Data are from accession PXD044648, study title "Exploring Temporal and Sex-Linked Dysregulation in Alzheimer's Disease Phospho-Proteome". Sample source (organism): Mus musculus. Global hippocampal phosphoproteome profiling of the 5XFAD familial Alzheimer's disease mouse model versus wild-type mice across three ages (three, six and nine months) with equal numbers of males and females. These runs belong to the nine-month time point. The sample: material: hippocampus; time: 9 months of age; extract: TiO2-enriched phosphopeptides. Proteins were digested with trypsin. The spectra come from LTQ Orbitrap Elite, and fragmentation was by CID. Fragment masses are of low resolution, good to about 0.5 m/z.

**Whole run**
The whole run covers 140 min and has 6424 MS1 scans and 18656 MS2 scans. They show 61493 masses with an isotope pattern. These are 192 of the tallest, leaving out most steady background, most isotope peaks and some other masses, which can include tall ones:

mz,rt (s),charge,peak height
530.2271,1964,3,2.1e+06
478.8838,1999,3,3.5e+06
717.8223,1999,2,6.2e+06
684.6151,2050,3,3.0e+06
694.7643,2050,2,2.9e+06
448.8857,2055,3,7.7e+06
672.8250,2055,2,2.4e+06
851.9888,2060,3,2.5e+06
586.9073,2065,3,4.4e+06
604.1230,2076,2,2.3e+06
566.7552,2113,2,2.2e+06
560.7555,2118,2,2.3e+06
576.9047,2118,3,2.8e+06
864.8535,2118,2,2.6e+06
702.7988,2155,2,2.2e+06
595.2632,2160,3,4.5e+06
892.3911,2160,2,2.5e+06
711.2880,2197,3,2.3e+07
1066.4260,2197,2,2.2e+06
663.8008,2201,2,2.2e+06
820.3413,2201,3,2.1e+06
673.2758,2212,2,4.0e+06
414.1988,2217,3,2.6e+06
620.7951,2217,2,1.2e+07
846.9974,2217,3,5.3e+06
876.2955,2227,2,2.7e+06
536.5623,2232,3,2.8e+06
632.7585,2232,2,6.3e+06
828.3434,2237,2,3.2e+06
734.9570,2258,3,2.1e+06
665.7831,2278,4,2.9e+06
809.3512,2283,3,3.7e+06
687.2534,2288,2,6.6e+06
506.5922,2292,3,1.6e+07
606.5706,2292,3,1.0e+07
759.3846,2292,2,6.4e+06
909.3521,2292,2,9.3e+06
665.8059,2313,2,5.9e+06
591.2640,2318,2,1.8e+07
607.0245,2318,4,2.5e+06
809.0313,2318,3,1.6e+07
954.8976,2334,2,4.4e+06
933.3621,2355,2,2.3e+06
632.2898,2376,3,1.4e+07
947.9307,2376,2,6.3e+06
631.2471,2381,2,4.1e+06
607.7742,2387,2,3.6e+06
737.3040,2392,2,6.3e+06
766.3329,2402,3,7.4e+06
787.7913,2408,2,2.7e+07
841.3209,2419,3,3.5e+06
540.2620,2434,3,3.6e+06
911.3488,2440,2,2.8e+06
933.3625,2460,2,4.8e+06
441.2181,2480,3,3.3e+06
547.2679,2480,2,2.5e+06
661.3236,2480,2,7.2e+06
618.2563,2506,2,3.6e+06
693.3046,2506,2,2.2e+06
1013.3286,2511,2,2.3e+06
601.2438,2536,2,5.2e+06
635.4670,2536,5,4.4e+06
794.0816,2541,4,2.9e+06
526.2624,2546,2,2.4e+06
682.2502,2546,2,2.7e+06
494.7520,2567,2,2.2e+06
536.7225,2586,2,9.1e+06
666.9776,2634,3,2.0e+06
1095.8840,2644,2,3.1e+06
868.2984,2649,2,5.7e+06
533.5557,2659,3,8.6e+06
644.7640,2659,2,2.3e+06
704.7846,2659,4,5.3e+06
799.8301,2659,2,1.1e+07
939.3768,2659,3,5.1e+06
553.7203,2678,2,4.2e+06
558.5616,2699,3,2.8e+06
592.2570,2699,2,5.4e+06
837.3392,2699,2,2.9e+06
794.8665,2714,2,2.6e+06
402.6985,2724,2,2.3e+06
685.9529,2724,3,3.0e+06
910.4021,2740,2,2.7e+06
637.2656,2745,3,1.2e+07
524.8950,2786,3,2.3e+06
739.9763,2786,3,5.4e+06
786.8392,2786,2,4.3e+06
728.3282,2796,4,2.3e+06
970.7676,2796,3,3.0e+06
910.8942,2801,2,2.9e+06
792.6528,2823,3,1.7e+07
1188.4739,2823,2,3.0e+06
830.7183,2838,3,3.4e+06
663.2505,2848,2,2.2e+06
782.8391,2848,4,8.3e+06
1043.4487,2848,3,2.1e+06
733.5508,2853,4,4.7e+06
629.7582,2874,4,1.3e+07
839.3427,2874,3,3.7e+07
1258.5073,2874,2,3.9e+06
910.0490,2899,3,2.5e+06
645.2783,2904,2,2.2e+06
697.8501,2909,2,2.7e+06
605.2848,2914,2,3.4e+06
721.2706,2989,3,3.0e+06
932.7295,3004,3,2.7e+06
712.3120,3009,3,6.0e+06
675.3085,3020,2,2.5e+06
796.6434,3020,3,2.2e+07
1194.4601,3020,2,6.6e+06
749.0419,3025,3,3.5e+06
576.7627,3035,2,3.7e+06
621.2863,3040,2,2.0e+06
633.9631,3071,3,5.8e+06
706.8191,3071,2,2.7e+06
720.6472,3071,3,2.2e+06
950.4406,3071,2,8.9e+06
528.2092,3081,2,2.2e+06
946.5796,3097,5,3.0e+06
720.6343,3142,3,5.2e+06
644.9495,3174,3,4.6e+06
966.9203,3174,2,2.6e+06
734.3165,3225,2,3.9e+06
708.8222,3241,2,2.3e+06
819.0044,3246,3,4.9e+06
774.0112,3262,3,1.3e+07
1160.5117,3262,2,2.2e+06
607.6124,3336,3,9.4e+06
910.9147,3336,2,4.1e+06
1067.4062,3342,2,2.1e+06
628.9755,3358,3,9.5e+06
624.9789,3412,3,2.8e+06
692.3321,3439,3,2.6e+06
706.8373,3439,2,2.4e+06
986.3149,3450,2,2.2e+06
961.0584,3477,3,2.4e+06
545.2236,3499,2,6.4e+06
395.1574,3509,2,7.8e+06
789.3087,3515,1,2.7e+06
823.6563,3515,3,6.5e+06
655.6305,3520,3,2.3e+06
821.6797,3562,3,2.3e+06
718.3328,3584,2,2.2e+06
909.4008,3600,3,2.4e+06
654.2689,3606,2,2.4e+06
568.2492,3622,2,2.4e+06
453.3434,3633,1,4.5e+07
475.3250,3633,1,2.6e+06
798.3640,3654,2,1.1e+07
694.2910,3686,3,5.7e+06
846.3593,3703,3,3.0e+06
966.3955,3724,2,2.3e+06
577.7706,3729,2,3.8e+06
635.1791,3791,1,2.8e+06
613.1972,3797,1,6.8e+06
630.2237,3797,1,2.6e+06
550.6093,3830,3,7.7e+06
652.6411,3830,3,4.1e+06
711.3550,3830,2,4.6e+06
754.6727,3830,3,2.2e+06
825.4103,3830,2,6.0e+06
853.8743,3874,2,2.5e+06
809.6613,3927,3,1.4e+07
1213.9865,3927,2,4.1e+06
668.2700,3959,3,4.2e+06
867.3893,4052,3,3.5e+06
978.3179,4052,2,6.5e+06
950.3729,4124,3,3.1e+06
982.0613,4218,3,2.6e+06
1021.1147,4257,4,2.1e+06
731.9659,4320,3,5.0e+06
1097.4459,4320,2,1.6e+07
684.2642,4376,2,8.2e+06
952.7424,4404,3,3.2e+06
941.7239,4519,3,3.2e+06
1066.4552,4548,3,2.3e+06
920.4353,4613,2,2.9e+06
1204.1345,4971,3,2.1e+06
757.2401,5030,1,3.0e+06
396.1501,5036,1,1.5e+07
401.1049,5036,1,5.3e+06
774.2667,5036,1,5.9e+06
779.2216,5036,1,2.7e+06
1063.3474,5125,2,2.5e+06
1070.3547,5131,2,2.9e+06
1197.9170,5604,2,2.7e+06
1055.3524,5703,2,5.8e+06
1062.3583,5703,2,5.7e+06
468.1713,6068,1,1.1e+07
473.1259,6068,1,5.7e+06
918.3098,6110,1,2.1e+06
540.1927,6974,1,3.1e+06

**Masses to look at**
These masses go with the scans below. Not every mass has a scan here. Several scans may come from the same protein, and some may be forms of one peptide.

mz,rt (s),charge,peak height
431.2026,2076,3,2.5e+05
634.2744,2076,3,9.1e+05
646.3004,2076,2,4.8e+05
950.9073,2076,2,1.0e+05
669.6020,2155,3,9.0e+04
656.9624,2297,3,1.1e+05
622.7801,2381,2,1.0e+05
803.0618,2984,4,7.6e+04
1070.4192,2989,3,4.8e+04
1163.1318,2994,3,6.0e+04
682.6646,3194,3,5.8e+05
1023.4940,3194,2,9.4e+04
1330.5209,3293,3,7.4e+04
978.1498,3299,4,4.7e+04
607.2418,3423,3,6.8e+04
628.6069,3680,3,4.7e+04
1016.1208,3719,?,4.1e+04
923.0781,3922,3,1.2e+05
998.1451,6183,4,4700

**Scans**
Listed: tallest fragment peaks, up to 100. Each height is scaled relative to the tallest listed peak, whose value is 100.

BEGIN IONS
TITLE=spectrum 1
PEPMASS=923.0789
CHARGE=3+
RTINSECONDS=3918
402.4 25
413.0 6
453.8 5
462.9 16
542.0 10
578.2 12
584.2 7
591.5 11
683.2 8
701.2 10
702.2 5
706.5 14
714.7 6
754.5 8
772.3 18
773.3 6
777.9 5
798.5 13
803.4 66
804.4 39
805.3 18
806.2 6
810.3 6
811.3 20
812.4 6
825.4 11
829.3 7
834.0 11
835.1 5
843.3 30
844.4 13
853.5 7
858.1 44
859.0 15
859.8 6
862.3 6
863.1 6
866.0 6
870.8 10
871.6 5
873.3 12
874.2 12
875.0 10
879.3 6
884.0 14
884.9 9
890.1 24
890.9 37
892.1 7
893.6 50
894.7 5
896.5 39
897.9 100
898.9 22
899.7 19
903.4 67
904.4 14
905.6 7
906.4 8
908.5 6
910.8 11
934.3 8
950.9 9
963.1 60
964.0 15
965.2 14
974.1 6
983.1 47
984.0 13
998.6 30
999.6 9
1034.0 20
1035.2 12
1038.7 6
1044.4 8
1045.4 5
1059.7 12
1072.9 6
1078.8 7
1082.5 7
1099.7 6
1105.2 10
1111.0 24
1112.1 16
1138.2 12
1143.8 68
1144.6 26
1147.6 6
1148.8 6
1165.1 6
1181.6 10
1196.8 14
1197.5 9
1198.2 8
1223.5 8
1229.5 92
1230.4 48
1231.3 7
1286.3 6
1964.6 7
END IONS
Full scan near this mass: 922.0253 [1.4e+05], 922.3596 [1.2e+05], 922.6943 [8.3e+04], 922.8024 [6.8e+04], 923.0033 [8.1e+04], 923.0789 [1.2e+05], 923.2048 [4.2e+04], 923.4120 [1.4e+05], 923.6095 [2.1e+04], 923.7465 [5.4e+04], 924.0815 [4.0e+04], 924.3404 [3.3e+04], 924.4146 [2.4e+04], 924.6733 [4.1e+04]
Fragment matches:
578.2 → y4
803.4 → y6 +PQ
402.4 → y6 2+
714.7 → y12 2+
798.5 → y13 2+ +S(+79.97)
963.1 → y17 2+
998.6 → y18 2+ +A
1034.0 → y19 2+ +A
701.2 → b6
772.3 → b7 +A
843.3 → b8 +A
1964.6 → b19
983.1 → b19 2+
683.2 → b6-H2O
825.4 → b8-H2O
706.5 → y5 or y12-NH3 2+
702.2 → b6 isotope
773.3 → b7 isotope
804.4 → y6 isotope
844.4 → b8 isotope
Top candidate: EAEEELAASGGQS(+79.97)PTGEQIPQFQQR
Assignment confidence: strong
Also possible: EAEEELAAS(+79.97)GGQSPTGEQIPQFQQR - very weak

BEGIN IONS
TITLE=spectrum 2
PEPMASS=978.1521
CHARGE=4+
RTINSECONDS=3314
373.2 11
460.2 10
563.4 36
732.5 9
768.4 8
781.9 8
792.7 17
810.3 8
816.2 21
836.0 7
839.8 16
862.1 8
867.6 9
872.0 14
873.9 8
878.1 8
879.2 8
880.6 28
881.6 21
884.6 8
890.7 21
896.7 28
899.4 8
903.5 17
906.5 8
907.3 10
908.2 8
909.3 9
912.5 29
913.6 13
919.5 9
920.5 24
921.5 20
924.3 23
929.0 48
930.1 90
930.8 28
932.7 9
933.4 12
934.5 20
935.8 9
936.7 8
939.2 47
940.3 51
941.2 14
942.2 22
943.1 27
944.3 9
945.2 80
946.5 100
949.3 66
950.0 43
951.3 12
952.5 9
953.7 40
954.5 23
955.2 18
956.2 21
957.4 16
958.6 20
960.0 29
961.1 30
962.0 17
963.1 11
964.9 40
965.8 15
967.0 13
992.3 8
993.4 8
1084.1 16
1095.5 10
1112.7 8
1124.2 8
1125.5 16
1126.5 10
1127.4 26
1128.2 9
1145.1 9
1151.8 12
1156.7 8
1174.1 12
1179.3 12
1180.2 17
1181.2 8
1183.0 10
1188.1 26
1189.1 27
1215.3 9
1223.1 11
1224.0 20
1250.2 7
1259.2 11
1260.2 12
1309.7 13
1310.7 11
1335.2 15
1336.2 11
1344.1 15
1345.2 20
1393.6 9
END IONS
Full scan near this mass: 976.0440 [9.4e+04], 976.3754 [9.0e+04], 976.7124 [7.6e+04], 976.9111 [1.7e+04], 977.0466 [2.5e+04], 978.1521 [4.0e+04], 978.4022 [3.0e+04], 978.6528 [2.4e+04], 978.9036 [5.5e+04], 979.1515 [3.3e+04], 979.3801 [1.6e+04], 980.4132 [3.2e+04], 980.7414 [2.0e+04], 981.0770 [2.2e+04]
Fragment matches:
373.2 → y3 +PEK
460.2 → y4 +S
1125.5 → y11
563.4 → y11 2+
1393.6 → y13 +TS(+79.97)
1124.2 → b20 2+
1188.1 → b22 2+ +GA
1259.2 → b24 2+ +AA
1309.7 → b25 2+ +T
940.3 → b9-H2O
1250.2 → b24-H2O 2+
1344.1 → b26-H3PO4 2+
961.1 → y27 3+ or y19 2+
953.7 → parent-H3PO4 4+
941.2 → b9-H2O isotope
1126.5 → y11 isotope
Top candidate: EAQGQEGEEAEEGEEKEEEEGAAATS(+79.97)PPAEEAASPEK
Assignment confidence: strong
Also possible: EAQGQEGEEAEEGEEKEEEEGAAAT(+79.97)SPPAEEAASPEK - very weak

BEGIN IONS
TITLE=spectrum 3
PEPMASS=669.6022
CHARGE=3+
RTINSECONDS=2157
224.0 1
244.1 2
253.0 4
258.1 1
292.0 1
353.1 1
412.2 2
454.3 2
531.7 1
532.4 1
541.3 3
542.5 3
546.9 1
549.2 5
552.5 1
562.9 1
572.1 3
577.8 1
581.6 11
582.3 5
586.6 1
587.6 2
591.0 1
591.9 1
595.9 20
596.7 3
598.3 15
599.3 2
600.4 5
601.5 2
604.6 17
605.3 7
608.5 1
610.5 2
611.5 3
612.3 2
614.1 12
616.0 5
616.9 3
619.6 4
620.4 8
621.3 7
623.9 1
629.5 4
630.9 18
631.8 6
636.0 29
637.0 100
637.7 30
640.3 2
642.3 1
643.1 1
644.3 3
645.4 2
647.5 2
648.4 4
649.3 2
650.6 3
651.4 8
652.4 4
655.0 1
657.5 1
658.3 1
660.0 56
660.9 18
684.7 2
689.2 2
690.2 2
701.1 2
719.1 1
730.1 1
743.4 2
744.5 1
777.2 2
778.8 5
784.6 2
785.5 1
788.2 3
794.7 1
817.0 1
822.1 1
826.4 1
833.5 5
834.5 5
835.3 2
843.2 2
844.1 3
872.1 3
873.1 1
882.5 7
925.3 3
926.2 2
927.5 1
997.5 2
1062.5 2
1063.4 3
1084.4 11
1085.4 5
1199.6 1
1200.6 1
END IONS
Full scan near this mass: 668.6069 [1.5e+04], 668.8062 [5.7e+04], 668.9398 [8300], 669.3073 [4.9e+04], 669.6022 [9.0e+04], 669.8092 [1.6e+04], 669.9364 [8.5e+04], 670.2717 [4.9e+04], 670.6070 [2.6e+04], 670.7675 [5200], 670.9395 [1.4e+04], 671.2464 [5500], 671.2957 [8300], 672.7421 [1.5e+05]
Fragment matches:
244.1 → y2 +PK
541.3 → y5 +PAE
595.9 → y11 2+
778.8 → y14 2+ +AKS(+79.97)
614.1 → y17 3+ +PGE
833.5 → b16-H3PO4 2+
581.6 → y16 3+ or y17-H3PO4 3+
637.0 → parent-H3PO4 3+
Top candidate: S(+79.97)PGEAKS(+79.97)PGEAKS(+79.97)PAEPK
Assignment confidence: strong
Also possible: none in contention

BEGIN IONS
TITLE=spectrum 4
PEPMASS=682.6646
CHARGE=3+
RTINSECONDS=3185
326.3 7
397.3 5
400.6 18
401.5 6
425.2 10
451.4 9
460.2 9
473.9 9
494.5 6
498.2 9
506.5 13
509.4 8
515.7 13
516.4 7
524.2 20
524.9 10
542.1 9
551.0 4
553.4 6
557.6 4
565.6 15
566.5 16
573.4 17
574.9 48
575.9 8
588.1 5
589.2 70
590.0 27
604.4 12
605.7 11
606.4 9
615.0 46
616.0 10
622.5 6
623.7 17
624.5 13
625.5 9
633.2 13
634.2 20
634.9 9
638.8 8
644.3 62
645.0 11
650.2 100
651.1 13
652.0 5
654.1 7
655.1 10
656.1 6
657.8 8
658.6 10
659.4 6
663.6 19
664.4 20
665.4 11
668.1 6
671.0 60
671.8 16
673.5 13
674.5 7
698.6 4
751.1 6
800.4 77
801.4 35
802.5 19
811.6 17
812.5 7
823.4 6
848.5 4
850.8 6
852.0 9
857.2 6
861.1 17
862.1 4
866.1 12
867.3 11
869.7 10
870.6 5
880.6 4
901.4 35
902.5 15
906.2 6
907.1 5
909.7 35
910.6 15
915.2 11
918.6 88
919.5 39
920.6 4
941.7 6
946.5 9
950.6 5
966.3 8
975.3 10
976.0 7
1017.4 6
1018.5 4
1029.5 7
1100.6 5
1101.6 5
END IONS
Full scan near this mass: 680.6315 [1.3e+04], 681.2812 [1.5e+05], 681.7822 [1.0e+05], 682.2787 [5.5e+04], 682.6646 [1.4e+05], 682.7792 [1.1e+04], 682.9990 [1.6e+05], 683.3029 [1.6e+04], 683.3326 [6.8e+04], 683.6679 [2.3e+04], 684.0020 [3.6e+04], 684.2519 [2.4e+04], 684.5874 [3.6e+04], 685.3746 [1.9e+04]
Fragment matches:
604.4 → y5
800.4 → y7 +PV
901.4 → y8 +T
451.4 → y8 2+
1029.5 → y9 +Q
515.7 → y9 2+
1100.6 → y10 +A
811.6 → y14 2+
861.1 → y15 2+ +V
918.6 → y16 2+ +D
975.3 → y17 2+ +L
326.3 → b3 +PLD
425.2 → b4 +V
553.4 → b5 +K
946.5 → b8 +S(+79.97)PE
473.9 → b8 2+
1017.4 → b9 +A
509.4 → b9 2+
573.4 → b10 2+ +Q
915.2 → b16 2+
950.6 → b17 2+ +A
698.6 → y13-H3PO4 2+
869.7 → y16-H3PO4 2+
622.5 → b6-H3PO4
848.5 → b8-H3PO4
460.2 → b9-H3PO4 2+
574.9 → b11-H3PO4 2+
866.1 → b16-H3PO4 2+
615.0 → b11-H2O 2+ or y11 2+
623.7 → b12-H3PO4 2+ or b11 2+
650.2 → parent-H3PO4 3+
801.4 → y7 isotope
902.5 → y8 isotope
1018.5 → b9 isotope
1101.6 → y10 isotope
Top candidate: PLDVKS(+79.97)PEAQTPVQEEAK
Assignment confidence: very strong
Also possible: none in contention

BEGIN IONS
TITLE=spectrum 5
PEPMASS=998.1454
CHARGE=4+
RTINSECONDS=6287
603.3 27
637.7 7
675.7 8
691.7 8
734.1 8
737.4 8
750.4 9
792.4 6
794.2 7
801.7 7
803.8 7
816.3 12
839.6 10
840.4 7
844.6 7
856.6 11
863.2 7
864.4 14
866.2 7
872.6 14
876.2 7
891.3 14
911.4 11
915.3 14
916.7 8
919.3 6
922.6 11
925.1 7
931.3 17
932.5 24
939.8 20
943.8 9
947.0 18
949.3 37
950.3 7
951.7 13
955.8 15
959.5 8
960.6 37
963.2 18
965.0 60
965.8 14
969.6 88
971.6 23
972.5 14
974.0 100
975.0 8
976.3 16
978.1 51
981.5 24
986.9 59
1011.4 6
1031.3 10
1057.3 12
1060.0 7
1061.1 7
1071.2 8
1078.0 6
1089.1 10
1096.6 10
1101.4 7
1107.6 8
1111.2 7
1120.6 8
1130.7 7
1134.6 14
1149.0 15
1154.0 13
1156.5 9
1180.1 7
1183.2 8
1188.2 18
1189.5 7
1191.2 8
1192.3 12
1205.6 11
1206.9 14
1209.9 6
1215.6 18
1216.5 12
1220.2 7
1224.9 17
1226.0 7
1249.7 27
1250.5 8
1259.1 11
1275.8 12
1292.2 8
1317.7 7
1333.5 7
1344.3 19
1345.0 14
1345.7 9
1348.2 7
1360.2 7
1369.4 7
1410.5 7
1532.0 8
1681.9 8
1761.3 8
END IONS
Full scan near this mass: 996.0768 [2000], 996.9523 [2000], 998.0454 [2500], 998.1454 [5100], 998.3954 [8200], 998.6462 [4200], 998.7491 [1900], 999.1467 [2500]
Compared with scan 2, the neutral mass is about 79.97 Da heavier. Recurring here: scan 2's b22 2+. Moved by the same mass, divided by the ion's charge: scan 2's y11 to 1205.6, y11 2+ to 603.3.
Fragment matches:
1205.6 → y11
603.3 → y11 2+
872.6 → y17 2+
1188.2 → b22 2+
1107.6 → y11-H3PO4
637.7 → y12-H3PO4 2+
1532.0 → y29-H3PO4 2+
1259.1 → y23 2+ or b24 2+
1344.3 → b26-H3PO4 2+ or b13
974.0 → parent-H3PO4 4+
Top candidate: EAQGQEGEEAEEGEEKEEEEGAAATS(+79.97)PPAEEAAS(+79.97)PEK
Assignment confidence: strong
Also possible: EAQGQEGEEAEEGEEKEEEEGAAAT(+79.97)SPPAEEAAS(+79.97)PEK - very weak

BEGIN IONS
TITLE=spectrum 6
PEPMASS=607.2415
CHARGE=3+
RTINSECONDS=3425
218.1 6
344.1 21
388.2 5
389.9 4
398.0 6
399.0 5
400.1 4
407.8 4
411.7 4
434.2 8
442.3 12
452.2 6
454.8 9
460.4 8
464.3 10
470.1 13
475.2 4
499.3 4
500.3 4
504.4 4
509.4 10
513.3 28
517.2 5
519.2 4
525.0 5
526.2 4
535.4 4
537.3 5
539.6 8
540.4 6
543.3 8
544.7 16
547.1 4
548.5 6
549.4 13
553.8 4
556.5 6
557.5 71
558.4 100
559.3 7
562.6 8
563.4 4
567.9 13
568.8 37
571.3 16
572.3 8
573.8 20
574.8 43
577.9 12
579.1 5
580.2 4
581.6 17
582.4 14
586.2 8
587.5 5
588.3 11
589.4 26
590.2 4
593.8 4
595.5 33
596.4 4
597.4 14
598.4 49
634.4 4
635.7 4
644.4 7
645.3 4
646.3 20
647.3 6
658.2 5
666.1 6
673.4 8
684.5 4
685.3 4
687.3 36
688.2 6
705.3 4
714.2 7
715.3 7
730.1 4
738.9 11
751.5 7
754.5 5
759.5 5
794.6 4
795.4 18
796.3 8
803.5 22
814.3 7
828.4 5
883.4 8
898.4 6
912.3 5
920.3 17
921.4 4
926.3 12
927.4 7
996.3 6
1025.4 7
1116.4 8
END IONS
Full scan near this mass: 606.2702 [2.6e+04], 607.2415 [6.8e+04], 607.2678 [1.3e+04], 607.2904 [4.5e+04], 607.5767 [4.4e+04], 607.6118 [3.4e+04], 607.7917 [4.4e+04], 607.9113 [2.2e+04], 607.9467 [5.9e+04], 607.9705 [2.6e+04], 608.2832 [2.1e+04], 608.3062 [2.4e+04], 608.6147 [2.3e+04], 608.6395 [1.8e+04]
Fragment matches:
537.3 → y4
795.4 → y6 +EE
454.8 → y7 2+ +I
673.4 → y11 2+
738.9 → y12 2+ +M
803.5 → y13 2+ +E
344.1 → b3 +DVE
475.2 → b4 +M
646.3 → b6 +GN
912.3 → b8 +S(+79.97)V
1025.4 → b9 +I
513.3 → b9 2+
577.9 → b10 2+ +E
814.3 → b8-H3PO4
464.3 → b9-H3PO4 2+
568.8 → b10-H2O 2+
574.8 → parent-H3PO4 3+
647.3 → b6 isotope
796.3 → y6 isotope
Top candidate: DVEMGNS(+79.97)VIEENEM(+15.99)K
Assignment confidence: very strong
Also possible: none in contention

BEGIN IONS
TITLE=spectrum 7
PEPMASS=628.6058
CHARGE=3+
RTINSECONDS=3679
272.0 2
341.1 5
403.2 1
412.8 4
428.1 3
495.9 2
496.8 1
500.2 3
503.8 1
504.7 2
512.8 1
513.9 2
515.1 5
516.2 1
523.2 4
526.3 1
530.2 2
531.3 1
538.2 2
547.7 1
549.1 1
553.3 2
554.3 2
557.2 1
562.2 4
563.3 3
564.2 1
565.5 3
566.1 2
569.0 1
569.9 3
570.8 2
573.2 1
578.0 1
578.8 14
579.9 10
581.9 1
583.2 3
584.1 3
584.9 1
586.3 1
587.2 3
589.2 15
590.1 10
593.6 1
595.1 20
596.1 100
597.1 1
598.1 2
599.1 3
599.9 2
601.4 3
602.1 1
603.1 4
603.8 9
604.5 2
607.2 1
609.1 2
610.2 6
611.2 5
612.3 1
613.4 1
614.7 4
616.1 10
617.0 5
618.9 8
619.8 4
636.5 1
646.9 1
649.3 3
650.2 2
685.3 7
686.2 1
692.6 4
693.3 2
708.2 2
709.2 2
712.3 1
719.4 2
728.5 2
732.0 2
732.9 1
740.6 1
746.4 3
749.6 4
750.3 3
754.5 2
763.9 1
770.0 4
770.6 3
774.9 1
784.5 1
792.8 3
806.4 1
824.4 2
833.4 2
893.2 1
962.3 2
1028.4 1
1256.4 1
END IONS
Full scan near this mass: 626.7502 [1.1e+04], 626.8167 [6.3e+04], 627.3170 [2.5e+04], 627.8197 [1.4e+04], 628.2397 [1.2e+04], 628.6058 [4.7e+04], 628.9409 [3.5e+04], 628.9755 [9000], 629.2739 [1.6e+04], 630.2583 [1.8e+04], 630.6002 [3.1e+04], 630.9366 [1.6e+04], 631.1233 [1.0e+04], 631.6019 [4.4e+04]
Fragment matches:
341.1 → y3 +PPK
515.1 → y5 +SS
412.8 → y8 2+ +PVL
749.6 → y13 2+
272.0 → b3 +SPS
500.2 → b5 +DL
685.3 → b12 2+
649.3 → b6-H2O
596.1 → parent-H3PO4 3+
516.2 → y5 isotope
650.2 → b6-H2O isotope
Top candidate: SPSDLS(+79.97)PES(+79.97)PVLSSPPK
Assignment confidence: weak
Also possible: S(+79.97)PSDLSPES(+79.97)PVLSSPPK - weak; SPS(+79.97)DLSPES(+79.97)PVLSSPPK - very weak

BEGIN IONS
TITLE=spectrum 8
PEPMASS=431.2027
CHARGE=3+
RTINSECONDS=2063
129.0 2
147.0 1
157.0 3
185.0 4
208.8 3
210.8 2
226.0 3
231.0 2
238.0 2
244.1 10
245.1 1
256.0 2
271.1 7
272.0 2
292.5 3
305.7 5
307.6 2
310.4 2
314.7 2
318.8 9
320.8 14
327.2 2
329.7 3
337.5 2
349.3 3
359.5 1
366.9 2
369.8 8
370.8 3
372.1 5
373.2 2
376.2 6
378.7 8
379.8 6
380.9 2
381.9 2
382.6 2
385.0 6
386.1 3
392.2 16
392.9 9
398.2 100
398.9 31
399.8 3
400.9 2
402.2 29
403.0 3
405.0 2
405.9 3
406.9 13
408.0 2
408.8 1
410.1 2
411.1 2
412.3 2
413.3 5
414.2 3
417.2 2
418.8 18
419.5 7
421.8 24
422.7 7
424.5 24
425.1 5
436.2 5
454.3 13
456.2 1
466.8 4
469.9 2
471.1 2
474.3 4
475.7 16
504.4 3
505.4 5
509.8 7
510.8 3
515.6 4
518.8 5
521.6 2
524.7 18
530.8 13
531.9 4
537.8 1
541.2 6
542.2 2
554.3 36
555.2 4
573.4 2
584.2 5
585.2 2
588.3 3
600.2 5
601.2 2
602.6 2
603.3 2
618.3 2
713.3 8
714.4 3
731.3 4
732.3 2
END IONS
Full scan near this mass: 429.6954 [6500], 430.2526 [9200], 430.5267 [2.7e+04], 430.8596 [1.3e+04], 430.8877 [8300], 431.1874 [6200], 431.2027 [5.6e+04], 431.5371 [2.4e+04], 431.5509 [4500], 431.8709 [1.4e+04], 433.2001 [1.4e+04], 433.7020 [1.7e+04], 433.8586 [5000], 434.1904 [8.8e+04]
Fragment matches:
244.1 → y2 +PK
418.8 → y7 2+
454.3 → y8 2+ +A
554.3 → y10 2+ +AE
402.2 → y11 3+ +P
584.2 → b6
424.5 → b8 2+ +S(+79.97)P
327.2 → b7-H3PO4 2+
475.7 → b10-H3PO4 2+
524.7 → b10 2+ or b11-H3PO4 2+
398.2 → parent-H3PO4 3+
585.2 → b6 isotope
Top candidate: SPAEAKS(+79.97)PAEPK
Assignment confidence: very strong
Also possible: none in contention

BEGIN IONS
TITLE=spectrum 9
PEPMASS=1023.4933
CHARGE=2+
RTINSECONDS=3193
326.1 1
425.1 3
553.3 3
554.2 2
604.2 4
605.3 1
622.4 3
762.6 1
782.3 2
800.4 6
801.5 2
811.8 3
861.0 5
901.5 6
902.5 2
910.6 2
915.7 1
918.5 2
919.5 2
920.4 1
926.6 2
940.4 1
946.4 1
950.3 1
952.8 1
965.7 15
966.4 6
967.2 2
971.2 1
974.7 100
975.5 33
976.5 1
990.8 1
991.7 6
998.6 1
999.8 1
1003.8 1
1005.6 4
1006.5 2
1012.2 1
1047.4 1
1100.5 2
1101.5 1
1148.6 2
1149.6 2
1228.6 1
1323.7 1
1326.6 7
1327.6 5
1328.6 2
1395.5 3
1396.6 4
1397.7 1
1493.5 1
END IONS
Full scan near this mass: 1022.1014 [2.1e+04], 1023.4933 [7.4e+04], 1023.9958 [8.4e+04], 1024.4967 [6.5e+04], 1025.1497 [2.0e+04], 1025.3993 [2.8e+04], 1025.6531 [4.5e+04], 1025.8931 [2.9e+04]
Same neutral mass as scan 4, in a different charge state and at about the same time. Recurring here: that scan's b4, b5, y5, y8, y10 and y15 2+.
Fragment matches:
604.2 → y5
901.5 → y8 +TPV
1100.5 → y10 +AQ
861.0 → y15 2+
425.1 → b4
553.3 → b5 +K
1395.5 → y13-H3PO4
965.7 → y17-H2O 2+
622.4 → b6-H3PO4
919.5 → b9-H3PO4
1047.4 → b10-H3PO4
1148.6 → b11-H3PO4
974.7 → parent-H3PO4 2+
554.2 → b5 isotope
605.3 → y5 isotope
902.5 → y8 isotope
920.4 → b9-H3PO4 isotope
1101.5 → y10 isotope
1149.6 → b11-H3PO4 isotope
Top candidate: PLDVKS(+79.97)PEAQTPVQEEAK
Assignment confidence: very strong
Also possible: none in contention

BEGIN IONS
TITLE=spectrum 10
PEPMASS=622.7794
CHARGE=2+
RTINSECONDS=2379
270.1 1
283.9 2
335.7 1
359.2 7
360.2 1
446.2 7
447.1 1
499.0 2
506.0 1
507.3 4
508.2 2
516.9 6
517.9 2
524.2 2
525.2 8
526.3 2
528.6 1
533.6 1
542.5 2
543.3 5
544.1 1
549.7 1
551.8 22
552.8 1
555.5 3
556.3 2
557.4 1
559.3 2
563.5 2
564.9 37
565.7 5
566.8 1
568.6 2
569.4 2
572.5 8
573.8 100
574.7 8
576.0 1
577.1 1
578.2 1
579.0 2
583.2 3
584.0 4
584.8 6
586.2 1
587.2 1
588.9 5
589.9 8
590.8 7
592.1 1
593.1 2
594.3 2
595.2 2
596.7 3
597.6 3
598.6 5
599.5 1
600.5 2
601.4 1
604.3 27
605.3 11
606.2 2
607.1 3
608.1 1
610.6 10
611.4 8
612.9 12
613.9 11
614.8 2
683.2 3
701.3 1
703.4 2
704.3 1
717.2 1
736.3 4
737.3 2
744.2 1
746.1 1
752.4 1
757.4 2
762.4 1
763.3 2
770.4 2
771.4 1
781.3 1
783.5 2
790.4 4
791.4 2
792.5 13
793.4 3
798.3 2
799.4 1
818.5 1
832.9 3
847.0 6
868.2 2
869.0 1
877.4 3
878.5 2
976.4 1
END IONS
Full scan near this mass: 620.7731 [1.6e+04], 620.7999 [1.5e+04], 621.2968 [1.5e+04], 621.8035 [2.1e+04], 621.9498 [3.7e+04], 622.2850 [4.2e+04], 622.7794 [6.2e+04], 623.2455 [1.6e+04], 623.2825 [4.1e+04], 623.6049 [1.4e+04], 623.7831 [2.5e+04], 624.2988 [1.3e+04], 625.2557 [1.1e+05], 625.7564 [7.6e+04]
Fragment matches:
359.2 → y3 +PSR
446.2 → y4 +S
604.3 → y6 +SA
790.4 → y8 +SV
877.4 → y9 +S
524.2 → b5-H2O
525.2 → b5-NH3
543.3 → b6-H3PO4
868.2 → b9-H2O
573.8 → parent-H3PO4 2+
360.2 → y3 isotope
447.1 → y4 isotope
526.3 → b5-NH3 isotope
544.1 → b6-H3PO4 isotope
605.3 → y6 isotope
791.4 → y8 isotope
869.0 → b9-H2O isotope
878.5 → y9 isotope
Top candidate: TS(+79.97)VSSVSASPSR
Assignment confidence: moderate
Also possible: T(+79.97)SVSSVSASPSR - very weak

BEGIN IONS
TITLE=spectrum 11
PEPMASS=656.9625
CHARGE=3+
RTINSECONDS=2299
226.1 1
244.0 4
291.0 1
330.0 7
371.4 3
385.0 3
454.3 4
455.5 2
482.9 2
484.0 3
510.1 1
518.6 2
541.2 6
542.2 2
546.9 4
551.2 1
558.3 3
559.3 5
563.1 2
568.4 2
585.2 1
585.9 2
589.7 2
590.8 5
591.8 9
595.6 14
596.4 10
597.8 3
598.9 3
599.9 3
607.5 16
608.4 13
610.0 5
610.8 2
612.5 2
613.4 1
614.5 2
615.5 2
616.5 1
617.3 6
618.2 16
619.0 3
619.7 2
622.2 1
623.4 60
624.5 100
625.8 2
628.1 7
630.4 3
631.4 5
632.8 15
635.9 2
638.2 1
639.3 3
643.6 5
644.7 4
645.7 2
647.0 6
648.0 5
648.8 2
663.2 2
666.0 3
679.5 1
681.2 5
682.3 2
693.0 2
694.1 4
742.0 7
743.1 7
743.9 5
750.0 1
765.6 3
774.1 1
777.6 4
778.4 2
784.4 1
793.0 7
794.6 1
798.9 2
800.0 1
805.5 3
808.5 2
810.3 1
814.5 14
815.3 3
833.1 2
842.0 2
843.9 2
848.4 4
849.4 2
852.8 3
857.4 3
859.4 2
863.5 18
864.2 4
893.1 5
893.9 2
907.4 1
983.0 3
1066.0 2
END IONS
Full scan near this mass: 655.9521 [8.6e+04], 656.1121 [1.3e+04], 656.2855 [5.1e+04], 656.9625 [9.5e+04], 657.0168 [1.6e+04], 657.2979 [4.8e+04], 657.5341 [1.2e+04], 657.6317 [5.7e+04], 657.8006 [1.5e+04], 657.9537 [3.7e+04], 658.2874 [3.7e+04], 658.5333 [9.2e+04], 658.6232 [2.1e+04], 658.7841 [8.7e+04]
Fragment matches:
541.2 → y5
793.0 → y14 2+
857.4 → y15 2+ +E
612.5 → b6
631.4 → b12 2+
798.9 → b15 2+ +S(+79.97)PA
863.5 → b16 2+ +E
843.9 → y16-H3PO4 2+
482.9 → b10-H3PO4 2+
666.0 → b13-H3PO4 2+
814.5 → b16-H3PO4 2+
624.5 → parent-H3PO4 3+
542.2 → y5 isotope
Top candidate: SPAEVKS(+79.97)PGEAKS(+79.97)PAEPK
Assignment confidence: very strong
Also possible: none in contention

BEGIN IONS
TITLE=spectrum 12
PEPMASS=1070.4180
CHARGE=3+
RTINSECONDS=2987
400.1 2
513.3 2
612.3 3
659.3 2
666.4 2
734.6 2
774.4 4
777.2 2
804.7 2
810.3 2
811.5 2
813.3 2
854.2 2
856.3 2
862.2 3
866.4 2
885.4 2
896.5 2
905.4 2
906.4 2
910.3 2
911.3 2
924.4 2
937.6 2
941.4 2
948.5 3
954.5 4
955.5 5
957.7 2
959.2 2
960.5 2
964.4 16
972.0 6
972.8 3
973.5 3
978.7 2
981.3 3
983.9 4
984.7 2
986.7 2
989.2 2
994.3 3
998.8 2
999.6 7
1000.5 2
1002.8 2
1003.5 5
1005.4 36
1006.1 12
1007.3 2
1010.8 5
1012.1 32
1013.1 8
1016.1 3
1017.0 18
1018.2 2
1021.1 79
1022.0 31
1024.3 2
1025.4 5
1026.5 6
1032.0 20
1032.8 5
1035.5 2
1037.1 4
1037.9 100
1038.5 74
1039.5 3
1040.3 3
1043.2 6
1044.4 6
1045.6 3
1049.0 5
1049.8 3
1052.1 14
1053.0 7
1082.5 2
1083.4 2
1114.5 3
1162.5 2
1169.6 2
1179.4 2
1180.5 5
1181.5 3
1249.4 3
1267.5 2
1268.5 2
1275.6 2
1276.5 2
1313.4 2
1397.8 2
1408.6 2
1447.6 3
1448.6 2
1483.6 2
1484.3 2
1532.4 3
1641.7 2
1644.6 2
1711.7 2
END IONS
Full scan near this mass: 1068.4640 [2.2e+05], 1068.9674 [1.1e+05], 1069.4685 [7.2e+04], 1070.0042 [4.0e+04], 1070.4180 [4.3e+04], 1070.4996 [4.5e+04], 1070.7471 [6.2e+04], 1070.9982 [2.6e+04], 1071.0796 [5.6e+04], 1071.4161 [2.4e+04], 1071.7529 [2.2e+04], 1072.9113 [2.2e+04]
Fragment matches:
666.4 → y5
1025.4 → y8 +TEE
513.3 → y8 2+
1644.6 → b15
906.4 → y7-H2O
612.3 → y10-H3PO4 2+
1711.7 → y14-H3PO4
1447.6 → b25-H3PO4 2+
1037.9 → parent-H3PO4 3+
Top candidate: GLM(+15.99)AGGRPEGQYS(+79.97)EDEDT(+79.97)DTEEYREAK
Assignment confidence: moderate
Also possible: GLM(+15.99)AGGRPEGQY(+79.97)SEDEDT(+79.97)DTEEYREAK - very weak; GLM(+15.99)AGGRPEGQYS(+79.97)EDEDTDT(+79.97)EEYREAK - very weak

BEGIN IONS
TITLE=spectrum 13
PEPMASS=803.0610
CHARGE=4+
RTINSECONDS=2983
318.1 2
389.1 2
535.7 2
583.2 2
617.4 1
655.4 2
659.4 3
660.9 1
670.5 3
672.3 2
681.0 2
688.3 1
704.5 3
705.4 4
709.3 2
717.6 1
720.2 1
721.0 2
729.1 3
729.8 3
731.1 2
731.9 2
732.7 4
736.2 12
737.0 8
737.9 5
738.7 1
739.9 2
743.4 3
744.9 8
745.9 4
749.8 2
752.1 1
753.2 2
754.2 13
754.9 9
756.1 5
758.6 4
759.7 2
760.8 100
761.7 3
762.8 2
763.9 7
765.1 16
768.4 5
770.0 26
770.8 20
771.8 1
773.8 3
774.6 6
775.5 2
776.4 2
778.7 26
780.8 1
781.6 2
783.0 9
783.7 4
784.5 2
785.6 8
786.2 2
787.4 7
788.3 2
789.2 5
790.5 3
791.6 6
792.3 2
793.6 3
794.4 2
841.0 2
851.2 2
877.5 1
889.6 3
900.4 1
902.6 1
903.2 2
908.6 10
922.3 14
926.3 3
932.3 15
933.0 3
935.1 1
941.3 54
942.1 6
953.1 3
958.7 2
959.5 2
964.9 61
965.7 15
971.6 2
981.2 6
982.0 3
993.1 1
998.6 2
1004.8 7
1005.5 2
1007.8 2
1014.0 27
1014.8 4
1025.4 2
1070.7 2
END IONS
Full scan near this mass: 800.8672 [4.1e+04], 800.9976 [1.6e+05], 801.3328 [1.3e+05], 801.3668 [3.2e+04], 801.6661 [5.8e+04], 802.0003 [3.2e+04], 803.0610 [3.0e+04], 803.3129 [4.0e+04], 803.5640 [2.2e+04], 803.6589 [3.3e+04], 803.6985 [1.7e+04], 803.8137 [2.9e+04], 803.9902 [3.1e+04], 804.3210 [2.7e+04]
Fragment matches:
922.3 → y22 3+
941.3 → y23 3+ +G
964.9 → y24 3+ +A
1014.0 → y25 3+ +M(+15.99)
318.1 → b3 +GLM(+15.99)
389.1 → b4 +A
659.4 → b7 +GGR
765.1 → b14 2+
908.6 → y23-H3PO4 3+
932.3 → y24-H3PO4 3+
773.8 → b15-H3PO4 2+
778.7 → parent-H3PO4 4+
Top candidate: GLM(+15.99)AGGRPEGQYS(+79.97)EDEDT(+79.97)DTEEYREAK
Assignment confidence: weak
Also possible: GLM(+15.99)AGGRPEGQYS(+79.97)EDEDTDT(+79.97)EEYREAK - very weak; GLM(+15.99)AGGRPEGQYS(+79.97)EDEDTDTEEY(+79.97)REAK - very weak; GLM(+15.99)AGGRPEGQYSEDEDT(+79.97)DT(+79.97)EEYREAK - very weak

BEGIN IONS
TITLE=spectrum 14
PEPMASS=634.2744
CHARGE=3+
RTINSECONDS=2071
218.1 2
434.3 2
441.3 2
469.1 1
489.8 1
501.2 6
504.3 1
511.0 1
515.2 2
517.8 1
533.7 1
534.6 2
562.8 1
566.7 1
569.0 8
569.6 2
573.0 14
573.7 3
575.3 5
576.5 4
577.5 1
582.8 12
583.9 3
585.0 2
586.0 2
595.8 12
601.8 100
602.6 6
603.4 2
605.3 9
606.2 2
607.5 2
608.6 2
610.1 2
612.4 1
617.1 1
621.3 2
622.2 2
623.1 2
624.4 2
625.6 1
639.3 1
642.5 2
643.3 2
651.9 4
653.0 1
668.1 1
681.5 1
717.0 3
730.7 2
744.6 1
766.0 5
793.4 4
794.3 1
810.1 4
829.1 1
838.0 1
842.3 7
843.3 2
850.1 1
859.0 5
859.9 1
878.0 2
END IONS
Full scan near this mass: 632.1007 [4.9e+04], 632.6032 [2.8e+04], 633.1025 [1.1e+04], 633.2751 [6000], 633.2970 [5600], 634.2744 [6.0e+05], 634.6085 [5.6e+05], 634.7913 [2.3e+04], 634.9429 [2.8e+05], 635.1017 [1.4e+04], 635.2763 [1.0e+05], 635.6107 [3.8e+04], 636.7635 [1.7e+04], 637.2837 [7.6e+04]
Fragment matches:
501.2 → y5
605.3 → y17 3+
842.3 → b16 2+
810.1 → y16-H3PO4 2+
651.9 → b13-H3PO4 2+
793.4 → b16-H3PO4 2+
573.0 → y16 3+ or y17-H3PO4 3+
601.8 → parent-H3PO4 3+
Top candidate: SPAEAKS(+79.97)PGEAKS(+79.97)PGEAK
Assignment confidence: strong
Also possible: S(+79.97)PAEAKSPGEAKS(+79.97)PGEAK - very weak

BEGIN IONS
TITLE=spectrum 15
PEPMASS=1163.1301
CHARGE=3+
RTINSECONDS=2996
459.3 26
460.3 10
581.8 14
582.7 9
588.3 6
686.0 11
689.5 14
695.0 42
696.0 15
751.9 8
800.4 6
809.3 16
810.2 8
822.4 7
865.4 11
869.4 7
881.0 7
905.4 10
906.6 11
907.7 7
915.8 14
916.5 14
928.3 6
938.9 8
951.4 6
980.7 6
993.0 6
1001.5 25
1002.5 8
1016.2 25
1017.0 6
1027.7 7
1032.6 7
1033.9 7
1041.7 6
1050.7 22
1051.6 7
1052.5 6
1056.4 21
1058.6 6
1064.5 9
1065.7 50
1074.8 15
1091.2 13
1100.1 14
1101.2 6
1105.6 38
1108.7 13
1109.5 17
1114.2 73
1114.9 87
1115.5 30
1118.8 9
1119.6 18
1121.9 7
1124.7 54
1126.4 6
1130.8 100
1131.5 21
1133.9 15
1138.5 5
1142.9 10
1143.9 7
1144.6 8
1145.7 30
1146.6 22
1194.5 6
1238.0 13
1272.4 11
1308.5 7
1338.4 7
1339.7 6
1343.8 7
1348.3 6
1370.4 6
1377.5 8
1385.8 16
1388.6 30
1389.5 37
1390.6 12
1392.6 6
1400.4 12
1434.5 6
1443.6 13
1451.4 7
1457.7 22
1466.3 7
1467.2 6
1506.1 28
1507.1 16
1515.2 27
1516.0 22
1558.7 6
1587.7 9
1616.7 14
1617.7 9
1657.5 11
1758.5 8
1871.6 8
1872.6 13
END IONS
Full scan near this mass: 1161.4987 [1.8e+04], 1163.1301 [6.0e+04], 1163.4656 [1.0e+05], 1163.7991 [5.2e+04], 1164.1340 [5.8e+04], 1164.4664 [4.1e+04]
Fragment matches:
459.3 → y4
588.3 → y5 +E
689.5 → y6 +T
905.4 → y8 +SE
1065.7 → y9 +C(+57.02)
581.8 → y10 2+ +P
1388.6 → y12 +PE
695.0 → y12 2+
751.9 → y13 2+ +N
1616.7 → y15 +GG
809.3 → y15 2+
865.4 → y16 2+ +L
980.7 → y18 2+ +ET
1016.2 → y19 2+ +A
1108.7 → y21 2+ +GK
1238.0 → y23 2+ +EE
1385.8 → y25 2+ +S(+79.97)E
1272.4 → b11
1457.7 → b13 +GK
1050.7 → b20 2+
1400.4 → b26 2+
800.4 → y7-H2O
1144.6 → y10-H2O
1001.5 → b20-H3PO4 2+
1114.9 → b22-H3PO4 2+
1466.3 → b28-H3PO4 2+
1115.5 → a10
1130.8 → parent-H3PO4 3+
460.3 → y4 isotope
1617.7 → y15 isotope
Top candidate: AEDGTEDS(+79.97)EEEGKAETLGGNPEPC(+57.02)SETEPSQK
Assignment confidence: moderate
Also possible: AEDGT(+79.97)EDSEEEGKAETLGGNPEPC(+57.02)SETEPSQK - very weak

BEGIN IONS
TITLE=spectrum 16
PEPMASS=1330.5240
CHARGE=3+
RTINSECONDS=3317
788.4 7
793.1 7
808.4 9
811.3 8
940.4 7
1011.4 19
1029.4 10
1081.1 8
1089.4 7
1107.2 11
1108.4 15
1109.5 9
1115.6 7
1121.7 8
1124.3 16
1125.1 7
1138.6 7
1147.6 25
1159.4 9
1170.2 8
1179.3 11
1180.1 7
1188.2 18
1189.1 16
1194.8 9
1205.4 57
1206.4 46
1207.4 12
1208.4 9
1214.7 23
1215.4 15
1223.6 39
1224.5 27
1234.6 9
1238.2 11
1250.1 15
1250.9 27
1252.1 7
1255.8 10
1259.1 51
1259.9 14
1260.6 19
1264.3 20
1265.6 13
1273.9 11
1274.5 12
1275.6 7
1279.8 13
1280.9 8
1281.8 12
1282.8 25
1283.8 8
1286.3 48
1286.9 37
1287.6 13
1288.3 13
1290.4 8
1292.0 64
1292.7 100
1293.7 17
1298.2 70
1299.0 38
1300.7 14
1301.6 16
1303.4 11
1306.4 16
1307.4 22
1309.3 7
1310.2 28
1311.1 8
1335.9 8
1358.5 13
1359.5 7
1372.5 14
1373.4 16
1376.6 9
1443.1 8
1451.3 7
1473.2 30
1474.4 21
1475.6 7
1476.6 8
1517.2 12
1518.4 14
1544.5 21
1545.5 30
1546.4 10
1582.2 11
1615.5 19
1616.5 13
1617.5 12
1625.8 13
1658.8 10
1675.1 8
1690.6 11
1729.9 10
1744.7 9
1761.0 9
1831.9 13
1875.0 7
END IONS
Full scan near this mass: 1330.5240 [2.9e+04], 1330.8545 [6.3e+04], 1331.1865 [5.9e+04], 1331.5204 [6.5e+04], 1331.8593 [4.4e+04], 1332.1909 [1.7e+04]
Fragment matches:
1108.4 → y10
1205.4 → y11 +P
1372.5 → y12 +S(+79.97)
1544.5 → y14 +AT
1615.5 → y15 +A
808.4 → y15 2+
1029.4 → b10
1223.6 → b23 2+
1309.3 → b25 2+ +AT
793.1 → y7-H2O
1476.6 → b29-H3PO4 2+
1250.1 → b24-H2O 2+ or y23-H2O 2+
1259.1 → y23 2+ or b24 2+
1274.5 → y12-H3PO4 or y24-H3PO4 2+
1287.6 → b12 or y36 3+
1473.2 → y13 or b14
1298.2 → parent-H3PO4 3+
1109.5 → y10 isotope
1206.4 → y11 isotope
1616.5 → y15 isotope
Top candidate: EAQGQEGEEAEEGEEKEEEEGAAATS(+79.97)PPAEEAAS(+79.97)PEK
Assignment confidence: strong
Also possible: none in contention

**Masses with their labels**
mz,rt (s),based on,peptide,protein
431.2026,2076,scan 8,SPAEAKS(+79.97)PAEPK,Nefh
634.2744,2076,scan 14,SPAEAKS(+79.97)PGEAKS(+79.97)PGEAK (site uncertain),Nefh
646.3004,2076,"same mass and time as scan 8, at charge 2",SPAEAKS(+79.97)PAEPK,Nefh
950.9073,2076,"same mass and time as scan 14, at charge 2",SPAEAKS(+79.97)PGEAKS(+79.97)PGEAK (site uncertain),Nefh
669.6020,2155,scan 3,S(+79.97)PGEAKS(+79.97)PGEAKS(+79.97)PAEPK,Nefh
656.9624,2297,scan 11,SPAEVKS(+79.97)PGEAKS(+79.97)PAEPK,Nefh
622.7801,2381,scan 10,TS(+79.97)VSSVSASPSR (site uncertain),Nefh
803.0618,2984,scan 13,GLM(+15.99)AGGRPEGQYS(+79.97)EDEDT(+79.97)DTEEYREAK (only a guess),"Ric8a, if the peptide is right"
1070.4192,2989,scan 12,GLM(+15.99)AGGRPEGQYS(+79.97)EDEDT(+79.97)DTEEYREAK (site uncertain),Ric8a
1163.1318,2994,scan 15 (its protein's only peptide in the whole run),AEDGTEDS(+79.97)EEEGKAETLGGNPEPC(+57.02)SETEPSQK (site uncertain),Peak1 (rests on one peptide)
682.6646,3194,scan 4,PLDVKS(+79.97)PEAQTPVQEEAK,Nefh
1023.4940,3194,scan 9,PLDVKS(+79.97)PEAQTPVQEEAK,Nefh
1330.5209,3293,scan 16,EAQGQEGEEAEEGEEKEEEEGAAATS(+79.97)PPAEEAAS(+79.97)PEK,Nefh
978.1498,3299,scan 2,EAQGQEGEEAEEGEEKEEEEGAAATS(+79.97)PPAEEAASPEK (site uncertain),Nefh
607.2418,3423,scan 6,DVEMGNS(+79.97)VIEENEM(+15.99)K,Slc1a3
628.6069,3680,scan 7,SPSDLS(+79.97)PES(+79.97)PVLSSPPK (site uncertain),Stmn3
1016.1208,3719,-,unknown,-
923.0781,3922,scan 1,EAEEELAASGGQS(+79.97)PTGEQIPQFQQR (site uncertain),Macf1
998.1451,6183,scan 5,EAQGQEGEEAEEGEEKEEEEGAAATS(+79.97)PPAEEAAS(+79.97)PEK (site uncertain),Nefh

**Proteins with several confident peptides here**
- Scans 2, 3, 4, 5, 8, 9, 10, 11, 14 and 16: 7 peptides of Neurofilament heavy polypeptide (Nefh, P19246). These scans cover residues 53-64, 475-511, 535-564, 571-582, 673-690 and 829-846 of its 1090 residues.